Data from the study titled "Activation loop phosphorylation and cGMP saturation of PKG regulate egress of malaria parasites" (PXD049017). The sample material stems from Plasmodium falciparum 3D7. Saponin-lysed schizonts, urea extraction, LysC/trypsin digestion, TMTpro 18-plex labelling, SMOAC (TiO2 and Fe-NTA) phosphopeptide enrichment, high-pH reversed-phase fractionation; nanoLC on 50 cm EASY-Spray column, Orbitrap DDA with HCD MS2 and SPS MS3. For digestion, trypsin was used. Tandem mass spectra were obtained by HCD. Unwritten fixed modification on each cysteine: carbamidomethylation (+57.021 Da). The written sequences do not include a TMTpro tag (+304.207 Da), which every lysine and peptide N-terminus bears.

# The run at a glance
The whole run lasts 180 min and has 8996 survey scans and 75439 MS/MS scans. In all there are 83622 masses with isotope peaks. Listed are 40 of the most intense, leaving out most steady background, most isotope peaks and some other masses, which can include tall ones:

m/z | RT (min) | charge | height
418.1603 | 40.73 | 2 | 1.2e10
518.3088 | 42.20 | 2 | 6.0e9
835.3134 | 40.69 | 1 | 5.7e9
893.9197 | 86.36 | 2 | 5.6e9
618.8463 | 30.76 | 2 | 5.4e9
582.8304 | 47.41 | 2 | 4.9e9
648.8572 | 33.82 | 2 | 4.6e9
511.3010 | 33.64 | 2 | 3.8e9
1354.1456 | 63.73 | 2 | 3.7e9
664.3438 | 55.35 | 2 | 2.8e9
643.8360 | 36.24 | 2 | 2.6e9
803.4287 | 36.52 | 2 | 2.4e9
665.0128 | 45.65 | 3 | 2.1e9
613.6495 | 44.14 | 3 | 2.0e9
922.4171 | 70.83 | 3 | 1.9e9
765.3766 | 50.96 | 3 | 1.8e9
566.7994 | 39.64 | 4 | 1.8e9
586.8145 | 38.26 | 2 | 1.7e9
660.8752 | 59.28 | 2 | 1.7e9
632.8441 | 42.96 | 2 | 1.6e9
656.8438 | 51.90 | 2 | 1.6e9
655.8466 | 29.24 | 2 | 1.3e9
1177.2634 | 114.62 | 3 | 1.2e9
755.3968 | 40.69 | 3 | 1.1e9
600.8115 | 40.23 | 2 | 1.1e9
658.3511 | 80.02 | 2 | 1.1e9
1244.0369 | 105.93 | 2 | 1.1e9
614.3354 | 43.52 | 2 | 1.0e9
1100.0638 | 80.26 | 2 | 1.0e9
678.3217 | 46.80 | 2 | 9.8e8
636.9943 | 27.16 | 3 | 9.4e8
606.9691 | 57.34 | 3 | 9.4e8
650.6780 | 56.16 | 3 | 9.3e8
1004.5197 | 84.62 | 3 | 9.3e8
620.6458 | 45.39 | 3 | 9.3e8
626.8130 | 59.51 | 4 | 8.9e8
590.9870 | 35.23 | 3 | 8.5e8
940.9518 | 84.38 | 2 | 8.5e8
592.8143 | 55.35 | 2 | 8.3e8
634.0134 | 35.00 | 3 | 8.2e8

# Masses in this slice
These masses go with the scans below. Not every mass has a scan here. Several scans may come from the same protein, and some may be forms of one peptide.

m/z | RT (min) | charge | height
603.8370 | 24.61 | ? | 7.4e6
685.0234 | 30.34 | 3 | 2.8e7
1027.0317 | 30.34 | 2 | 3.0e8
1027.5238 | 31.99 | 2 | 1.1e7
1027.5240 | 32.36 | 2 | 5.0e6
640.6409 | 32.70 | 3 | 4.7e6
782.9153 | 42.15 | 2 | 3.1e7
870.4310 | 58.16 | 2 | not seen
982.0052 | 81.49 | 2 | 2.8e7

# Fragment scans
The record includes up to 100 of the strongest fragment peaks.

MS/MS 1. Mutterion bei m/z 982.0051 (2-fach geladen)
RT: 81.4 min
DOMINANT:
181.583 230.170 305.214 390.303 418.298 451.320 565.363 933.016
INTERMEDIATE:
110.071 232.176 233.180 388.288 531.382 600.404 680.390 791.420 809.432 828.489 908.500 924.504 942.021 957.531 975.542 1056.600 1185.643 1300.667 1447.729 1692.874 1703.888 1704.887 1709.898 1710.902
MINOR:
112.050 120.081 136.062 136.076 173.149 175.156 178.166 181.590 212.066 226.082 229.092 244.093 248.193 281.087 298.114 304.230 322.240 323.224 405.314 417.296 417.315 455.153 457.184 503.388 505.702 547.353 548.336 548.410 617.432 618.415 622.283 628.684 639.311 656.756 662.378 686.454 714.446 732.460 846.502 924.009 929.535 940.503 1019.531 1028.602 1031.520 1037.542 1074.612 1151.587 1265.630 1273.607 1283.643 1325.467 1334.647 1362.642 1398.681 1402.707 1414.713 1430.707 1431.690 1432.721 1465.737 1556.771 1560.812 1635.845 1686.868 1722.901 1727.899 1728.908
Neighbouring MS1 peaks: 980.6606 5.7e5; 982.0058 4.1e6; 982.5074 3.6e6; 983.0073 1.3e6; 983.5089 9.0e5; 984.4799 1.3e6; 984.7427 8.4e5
Annotation: 451.320 = y1 +K | 565.363 = y2 +N | 680.390 = y3 +D | 809.432 = y4 +E | 908.500 = y5 +V | 1037.542 = y6 +E | 1151.587 = y7 +N | 1265.630 = y8 +N | 418.298 = b1 +L | 531.382 = b2 +L | 547.353 = y2-H2O | 548.336 = y2-NH3 | 662.378 = y3-H2O | 791.420 = y4-H2O | 1019.531 = y6-H2O | 1334.647 = y9-H3PO4 | 1447.729 = y10-H3PO4 | 600.404 = b3-H3PO4 | 714.446 = b4-H3PO4 | 828.489 = b5-H3PO4 | 957.531 = b6-H3PO4 | 1056.600 = b7-H3PO4 | 1185.643 = b8-H3PO4 | 1300.667 = b9-H3PO4 | 1414.713 = b10-H3PO4 | 390.303 = a1 | 503.388 = a2 | 933.016 = parent-H3PO4++ | 226.082 = internal NE-H2O | 229.092 = internal NN | 244.093 = internal NE | 281.087 = internal LS(ph) | 305.214 = tag ion
First choice: LLS(ph)NNEVEDNK 99%

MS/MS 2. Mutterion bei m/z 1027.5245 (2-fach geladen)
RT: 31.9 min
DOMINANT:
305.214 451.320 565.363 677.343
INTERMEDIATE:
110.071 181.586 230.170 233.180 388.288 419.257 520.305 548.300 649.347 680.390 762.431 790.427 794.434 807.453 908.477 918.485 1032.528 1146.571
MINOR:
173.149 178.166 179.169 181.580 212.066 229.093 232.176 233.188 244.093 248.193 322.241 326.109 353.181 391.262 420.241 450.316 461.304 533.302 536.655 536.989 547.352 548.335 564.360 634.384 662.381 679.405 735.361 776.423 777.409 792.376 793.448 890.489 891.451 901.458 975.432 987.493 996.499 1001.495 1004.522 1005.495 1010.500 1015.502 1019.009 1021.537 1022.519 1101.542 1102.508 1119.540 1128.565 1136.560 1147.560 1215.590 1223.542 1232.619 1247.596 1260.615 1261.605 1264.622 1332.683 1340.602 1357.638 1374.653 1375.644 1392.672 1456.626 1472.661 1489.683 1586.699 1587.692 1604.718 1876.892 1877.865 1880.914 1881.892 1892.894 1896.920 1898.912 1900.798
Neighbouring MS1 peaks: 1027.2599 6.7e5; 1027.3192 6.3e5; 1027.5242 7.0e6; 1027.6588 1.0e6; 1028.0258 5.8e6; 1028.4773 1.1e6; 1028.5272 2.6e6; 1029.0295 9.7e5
Annotation: 451.320 = y1 +K | 565.363 = y2 +N | 680.390 = y3 +N(deam) | 794.434 = y4 +N | 908.477 = y5 +N | 1022.519 = y6 +N | 1136.560 = y7 +N | 1264.622 = y8 +Q | 419.257 = b1 +N | 548.300 = b2 +E | 677.343 = b3 +E | 790.427 = b4 +L | 918.485 = b5 +Q | 1032.528 = b6 +N | 1146.571 = b7 +N | 1260.615 = b8 +N | 1374.653 = b9 +N | 1489.683 = b10 +N(deam) | 547.352 = y2-H2O | 548.335 = y2-NH3 | 662.381 = y3-H2O | 776.423 = y4-H2O | 777.409 = y4-NH3 | 891.451 = y5-NH3 | 1005.495 = y6-NH3 | 1119.540 = y7-NH3 | 1247.596 = y8-NH3 | 901.458 = b5-NH3 | 1015.502 = b6-NH3 | 1128.565 = b7-H2O | 1357.638 = b9-NH3 | 1472.661 = b10-NH3 | 1586.699 = b11-NH3 | 391.262 = a1 | 520.305 = a2 | 649.347 = a3 | 762.431 = a4 | 890.489 = a5 | 1232.619 = a8 | 1019.009 = parent-NH3++ | 229.093 = internal NN | 305.214 = tag ion | 1587.692 = b11-NH3 M+1
First choice: NEELQNNNNN(deam)NK 90% / NEELQNNNN(deam)NNK 10%
Positional isomers that this scan does not fully resolve.

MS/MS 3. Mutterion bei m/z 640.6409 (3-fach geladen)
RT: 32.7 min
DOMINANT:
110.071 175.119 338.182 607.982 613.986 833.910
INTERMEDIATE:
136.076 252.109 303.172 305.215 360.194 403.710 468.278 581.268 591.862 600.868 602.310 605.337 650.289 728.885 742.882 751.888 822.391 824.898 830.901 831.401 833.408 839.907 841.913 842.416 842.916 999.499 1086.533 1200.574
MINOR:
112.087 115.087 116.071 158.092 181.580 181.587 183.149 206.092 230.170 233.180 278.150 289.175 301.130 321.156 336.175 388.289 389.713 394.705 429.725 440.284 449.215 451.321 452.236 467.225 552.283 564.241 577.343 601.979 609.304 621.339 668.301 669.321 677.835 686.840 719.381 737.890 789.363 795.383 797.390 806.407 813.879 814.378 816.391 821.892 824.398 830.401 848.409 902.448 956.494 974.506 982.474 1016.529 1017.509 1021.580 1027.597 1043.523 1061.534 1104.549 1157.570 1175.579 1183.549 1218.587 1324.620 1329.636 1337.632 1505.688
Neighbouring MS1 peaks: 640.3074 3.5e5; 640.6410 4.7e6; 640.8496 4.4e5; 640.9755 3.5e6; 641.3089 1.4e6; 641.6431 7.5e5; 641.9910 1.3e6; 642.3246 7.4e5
Annotation: 175.119 = y1 +R | 338.182 = y2 +Y | 467.225 = y3 +E | 581.268 = y4 +N | 668.301 = y5 +S | 824.398 = y6 +R | 468.278 = b1 +Y | 605.337 = b2 +H | 303.172 = b2++ | 719.381 = b3 +N | 360.194 = b3++ | 158.092 = y1-NH3 | 321.156 = y2-NH3 | 449.215 = y3-H2O | 564.241 = y4-NH3 | 650.289 = y5-H2O | 1016.529 = y8-H2O | 1017.509 = y8-NH3 | 552.283 = y9-H3PO4++ | 609.304 = y10-H3PO4++ | 677.835 = y11-H3PO4++ | 394.705 = b4-H3PO4++ | 621.339 = b8-H3PO4++ | 742.882 = b10-H3PO4++ | 440.284 = a1 | 577.343 = a2 | 607.982 = parent-H3PO4+++ | 252.109 = internal HN | 110.071 = imm. H | 112.087 = imm. R-NH3 | 136.076 = imm. Y | 305.215 = tag ion
First choice: YHNS(ph)PIRSNEYR 55% / YHNSPIRS(ph)NEYR 40%
Positional isomers that this scan does not fully resolve.

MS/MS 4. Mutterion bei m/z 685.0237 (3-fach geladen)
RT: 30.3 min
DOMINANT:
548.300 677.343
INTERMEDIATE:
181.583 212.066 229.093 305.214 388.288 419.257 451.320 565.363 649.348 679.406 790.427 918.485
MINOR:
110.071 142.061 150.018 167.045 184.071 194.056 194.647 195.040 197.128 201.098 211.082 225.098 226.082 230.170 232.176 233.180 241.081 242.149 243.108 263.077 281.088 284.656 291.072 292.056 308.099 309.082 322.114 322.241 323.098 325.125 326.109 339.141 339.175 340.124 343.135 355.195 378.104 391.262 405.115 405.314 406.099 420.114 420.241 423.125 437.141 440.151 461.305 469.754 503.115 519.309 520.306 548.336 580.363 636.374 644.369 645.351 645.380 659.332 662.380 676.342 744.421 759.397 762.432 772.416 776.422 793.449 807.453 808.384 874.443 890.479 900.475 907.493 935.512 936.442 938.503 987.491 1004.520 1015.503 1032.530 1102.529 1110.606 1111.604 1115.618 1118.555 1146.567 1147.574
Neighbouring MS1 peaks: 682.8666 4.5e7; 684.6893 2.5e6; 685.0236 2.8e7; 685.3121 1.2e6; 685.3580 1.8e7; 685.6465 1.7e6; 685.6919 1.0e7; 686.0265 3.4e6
Against scan 2, this peptide measures about 0.99 Da lighter. The peaks in common include that scan's b2, b3, b4, b5, b6, b7, y1 and y2. Shifted by that mass: that scan's y3 to 679.406, y4 to 793.449, y5 to 907.493.
Annotation: 451.320 = y1 +K | 565.363 = y2 +N | 679.406 = y3 +N | 793.449 = y4 +N | 907.493 = y5 +N | 419.257 = b1 +N | 548.300 = b2 +E | 677.343 = b3 +E | 790.427 = b4 +L | 918.485 = b5 +Q | 1032.530 = b6 +N | 1146.567 = b7 +N | 548.336 = y2-NH3 | 662.380 = y3-NH3 | 776.422 = y4-NH3 | 1118.555 = y7-NH3 | 659.332 = b3-H2O | 772.416 = b4-H2O | 900.475 = b5-H2O | 1015.503 = b6-NH3 | 391.262 = a1 | 520.306 = a2 | 649.348 = a3 | 762.432 = a4 | 201.098 = internal NN-CO | 229.093 = internal NN | 242.149 = internal LQ | 243.108 = internal QN | 343.135 = internal NNN | 305.214 = tag ion
First choice: NEELQNNNNNNK 99%

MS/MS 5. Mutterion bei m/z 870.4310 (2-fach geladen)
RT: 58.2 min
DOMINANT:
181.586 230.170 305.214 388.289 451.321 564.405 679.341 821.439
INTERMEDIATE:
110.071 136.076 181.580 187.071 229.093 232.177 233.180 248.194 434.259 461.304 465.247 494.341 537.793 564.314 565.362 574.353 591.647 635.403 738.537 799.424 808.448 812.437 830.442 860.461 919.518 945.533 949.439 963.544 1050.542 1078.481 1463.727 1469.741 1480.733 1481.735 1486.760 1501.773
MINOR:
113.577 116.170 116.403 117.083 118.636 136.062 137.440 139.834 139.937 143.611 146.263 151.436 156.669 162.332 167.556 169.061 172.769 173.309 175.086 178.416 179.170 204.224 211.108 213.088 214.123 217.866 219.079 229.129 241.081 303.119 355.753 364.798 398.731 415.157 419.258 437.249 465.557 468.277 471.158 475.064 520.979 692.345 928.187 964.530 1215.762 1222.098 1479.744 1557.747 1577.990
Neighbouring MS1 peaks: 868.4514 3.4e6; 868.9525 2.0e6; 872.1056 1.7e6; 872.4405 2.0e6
Annotation: 451.321 = y1 +K | 564.405 = y2 +I | 465.247 = b1 +C | 564.314 = b2 +V | 679.341 = b3 +D | 963.544 = y6-H3PO4 | 1078.481 = b7-H3PO4 | 437.249 = a1 | 821.439 = parent-H3PO4++ | 305.214 = tag ion
First choice: CVDTS(ph)NDIK 30% / CVDT(ph)SNDIK 25% / none of these 45%
Positional isomers that this scan does not fully resolve.

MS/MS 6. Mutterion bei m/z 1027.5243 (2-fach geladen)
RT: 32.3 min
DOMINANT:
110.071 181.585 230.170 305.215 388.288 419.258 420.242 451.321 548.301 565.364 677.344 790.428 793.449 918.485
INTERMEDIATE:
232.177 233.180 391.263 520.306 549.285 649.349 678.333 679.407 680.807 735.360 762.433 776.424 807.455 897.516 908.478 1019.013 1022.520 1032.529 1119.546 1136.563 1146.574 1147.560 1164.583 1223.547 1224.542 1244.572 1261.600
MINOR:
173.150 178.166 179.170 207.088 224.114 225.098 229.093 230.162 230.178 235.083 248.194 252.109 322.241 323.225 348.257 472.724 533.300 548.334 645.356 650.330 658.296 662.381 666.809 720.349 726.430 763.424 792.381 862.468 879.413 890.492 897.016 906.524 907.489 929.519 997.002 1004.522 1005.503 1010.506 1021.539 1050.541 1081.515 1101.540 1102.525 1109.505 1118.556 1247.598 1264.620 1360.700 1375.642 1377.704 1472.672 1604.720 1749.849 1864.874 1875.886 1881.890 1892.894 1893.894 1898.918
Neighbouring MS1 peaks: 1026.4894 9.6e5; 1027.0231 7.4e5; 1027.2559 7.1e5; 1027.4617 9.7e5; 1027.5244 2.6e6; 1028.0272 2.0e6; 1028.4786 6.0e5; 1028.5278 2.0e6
Same precursor as scan 2 and at about the same time. A modification may sit on another residue here, which would move the fragments between the two sites. Shared peaks include that scan's b6, b7, y1, y2, y5, y6, y7 and y8.
Annotation: 451.321 = y1 +K | 565.364 = y2 +N | 679.407 = y3 +N | 793.449 = y4 +N | 908.478 = y5 +N(deam) | 1022.520 = y6 +N | 1136.563 = y7 +N | 1264.620 = y8 +Q | 1377.704 = y9 +L | 419.258 = b1 +N | 548.301 = b2 +E | 677.344 = b3 +E | 790.428 = b4 +L | 918.485 = b5 +Q | 1032.529 = b6 +N | 1146.574 = b7 +N | 1261.600 = b8 +N(deam) | 1375.642 = b9 +N | 548.334 = y2-NH3 | 662.381 = y3-NH3 | 776.424 = y4-NH3 | 1119.546 = y7-NH3 | 1247.598 = y8-NH3 | 1244.572 = b8-NH3 | 1472.672 = b10-NH3 | 391.263 = a1 | 520.306 = a2 | 649.349 = a3 | 762.433 = a4 | 890.492 = a5 | 1019.013 = parent-NH3++ | 229.093 = internal NN | 305.215 = tag ion
First choice: NEELQNNN(deam)NNNK 98%

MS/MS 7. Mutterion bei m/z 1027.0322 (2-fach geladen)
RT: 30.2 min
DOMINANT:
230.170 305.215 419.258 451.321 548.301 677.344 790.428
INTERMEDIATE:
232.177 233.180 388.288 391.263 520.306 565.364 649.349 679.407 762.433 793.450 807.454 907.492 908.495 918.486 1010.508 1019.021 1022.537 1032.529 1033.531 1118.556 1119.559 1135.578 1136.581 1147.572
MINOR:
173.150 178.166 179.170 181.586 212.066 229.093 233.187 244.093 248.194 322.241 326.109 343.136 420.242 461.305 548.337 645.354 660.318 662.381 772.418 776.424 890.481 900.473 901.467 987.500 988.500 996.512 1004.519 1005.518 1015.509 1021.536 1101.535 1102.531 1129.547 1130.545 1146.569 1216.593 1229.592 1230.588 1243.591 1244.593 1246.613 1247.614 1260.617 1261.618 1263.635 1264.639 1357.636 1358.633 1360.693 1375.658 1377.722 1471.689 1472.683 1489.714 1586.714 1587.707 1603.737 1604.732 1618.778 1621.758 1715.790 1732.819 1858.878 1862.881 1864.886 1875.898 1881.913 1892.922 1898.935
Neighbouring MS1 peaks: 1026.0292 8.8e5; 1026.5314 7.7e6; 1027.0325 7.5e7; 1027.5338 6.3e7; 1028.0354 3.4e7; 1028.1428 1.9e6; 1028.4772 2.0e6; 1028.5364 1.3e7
The same neutral mass as scan 4, at another charge and at about the same time. Shared peaks include scan 4's b5, b6, b7, y1, y2, y3, y4 and y5.
Annotation: 451.321 = y1 +K | 565.364 = y2 +N | 679.407 = y3 +N | 793.450 = y4 +N | 907.492 = y5 +N | 1021.536 = y6 +N | 1135.578 = y7 +N | 1263.635 = y8 +Q | 419.258 = b1 +N | 548.301 = b2 +E | 677.344 = b3 +E | 790.428 = b4 +L | 918.486 = b5 +Q | 1032.529 = b6 +N | 1146.569 = b7 +N | 1260.617 = b8 +N | 548.337 = y2-NH3 | 662.381 = y3-NH3 | 776.424 = y4-NH3 | 1004.519 = y6-NH3 | 1118.556 = y7-NH3 | 1246.613 = y8-NH3 | 660.318 = b3-NH3 | 772.418 = b4-H2O | 900.473 = b5-H2O | 901.467 = b5-NH3 | 1015.509 = b6-NH3 | 1129.547 = b7-NH3 | 1243.591 = b8-NH3 | 1357.636 = b9-NH3 | 391.263 = a1 | 520.306 = a2 | 649.349 = a3 | 762.433 = a4 | 229.093 = internal NN | 343.136 = internal NNN | 305.215 = tag ion | 908.495 = y5 M+1 | 1005.518 = y6-NH3 M+1 | 1022.537 = y6 M+1 | 1033.531 = b6 M+1 | 1119.559 = y7-NH3 M+1 | 1130.545 = b7-NH3 M+1 | 1136.581 = y7 M+1 | 1147.572 = b7 M+1 | 1358.633 = b9-NH3 M+1
First choice: NEELQNNNNNNK 99%

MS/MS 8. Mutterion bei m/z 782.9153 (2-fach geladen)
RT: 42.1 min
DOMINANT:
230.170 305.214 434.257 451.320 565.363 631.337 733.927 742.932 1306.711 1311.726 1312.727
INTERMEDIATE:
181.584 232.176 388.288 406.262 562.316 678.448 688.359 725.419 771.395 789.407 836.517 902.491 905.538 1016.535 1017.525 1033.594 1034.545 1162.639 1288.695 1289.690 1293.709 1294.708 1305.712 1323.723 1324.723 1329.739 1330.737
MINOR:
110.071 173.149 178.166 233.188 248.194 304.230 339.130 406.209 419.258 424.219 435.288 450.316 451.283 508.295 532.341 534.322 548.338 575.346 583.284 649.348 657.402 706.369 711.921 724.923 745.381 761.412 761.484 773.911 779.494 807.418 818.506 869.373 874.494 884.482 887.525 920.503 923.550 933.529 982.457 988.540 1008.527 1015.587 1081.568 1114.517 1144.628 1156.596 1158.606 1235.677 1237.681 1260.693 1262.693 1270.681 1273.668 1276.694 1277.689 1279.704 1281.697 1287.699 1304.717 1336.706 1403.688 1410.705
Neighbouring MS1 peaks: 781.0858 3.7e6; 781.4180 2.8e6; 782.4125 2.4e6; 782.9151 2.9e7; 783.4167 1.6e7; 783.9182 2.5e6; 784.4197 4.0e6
Annotation: 451.320 = y1 +K | 565.363 = y2 +N | 678.448 = y3 +I | 779.494 = y4 +T | 836.517 = y5 +G | 434.257 = b1 +E | 562.316 = b2 +Q | 1114.517 = b7 | 548.338 = y2-NH3 | 761.484 = y4-H2O | 818.506 = y5-H2O | 905.538 = y6-H3PO4 | 1033.594 = y7-H3PO4 | 631.337 = b3-H3PO4 | 688.359 = b4-H3PO4 | 789.407 = b5-H3PO4 | 869.373 = b5-H2O | 902.491 = b6-H3PO4 | 982.457 = b6-H2O | 1016.535 = b7-H3PO4 | 406.262 = a1 | 534.322 = a2 | 733.927 = parent-H3PO4++ | 773.911 = parent-H2O++ | 305.214 = tag ion
First choice: EQS(ph)GTINK 95%

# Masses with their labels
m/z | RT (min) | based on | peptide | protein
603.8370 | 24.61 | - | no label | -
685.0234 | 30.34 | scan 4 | NEELQNNNNNNK | proRS
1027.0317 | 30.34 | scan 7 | NEELQNNNNNNK | proRS
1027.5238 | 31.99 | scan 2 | NEELQNNNNN(deam)NK (site uncertain) | proRS
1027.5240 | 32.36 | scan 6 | NEELQNNN(deam)NNNK | proRS
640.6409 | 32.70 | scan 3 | YHNS(ph)PIRSNEYR (site uncertain) | AP-3 complex subunit delta, putative (C0H4T0)
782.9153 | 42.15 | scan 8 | EQS(ph)GTINK | AP-3 complex subunit delta, putative (C0H4T0)
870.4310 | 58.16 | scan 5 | CVDTS(ph)NDIK (only a guess) | AP-3 complex subunit delta, putative (C0H4T0), if the peptide is right
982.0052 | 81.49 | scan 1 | LLS(ph)NNEVEDNK | proRS

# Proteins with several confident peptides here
- Scans 1, 2, 4, 6 and 7: 2 peptides of Proline--tRNA ligase (proRS, Q8I5R7). These scans cover residues 199-210 and 235-245 of its 746 residues.
- Scans 3 and 8: 2 peptides of AP-3 complex subunit delta, putative (PF3D7_0808100, C0H4T0). These scans cover residues 375-386 and 1244-1251 of its 1609 residues. Scan 5 may belong here too.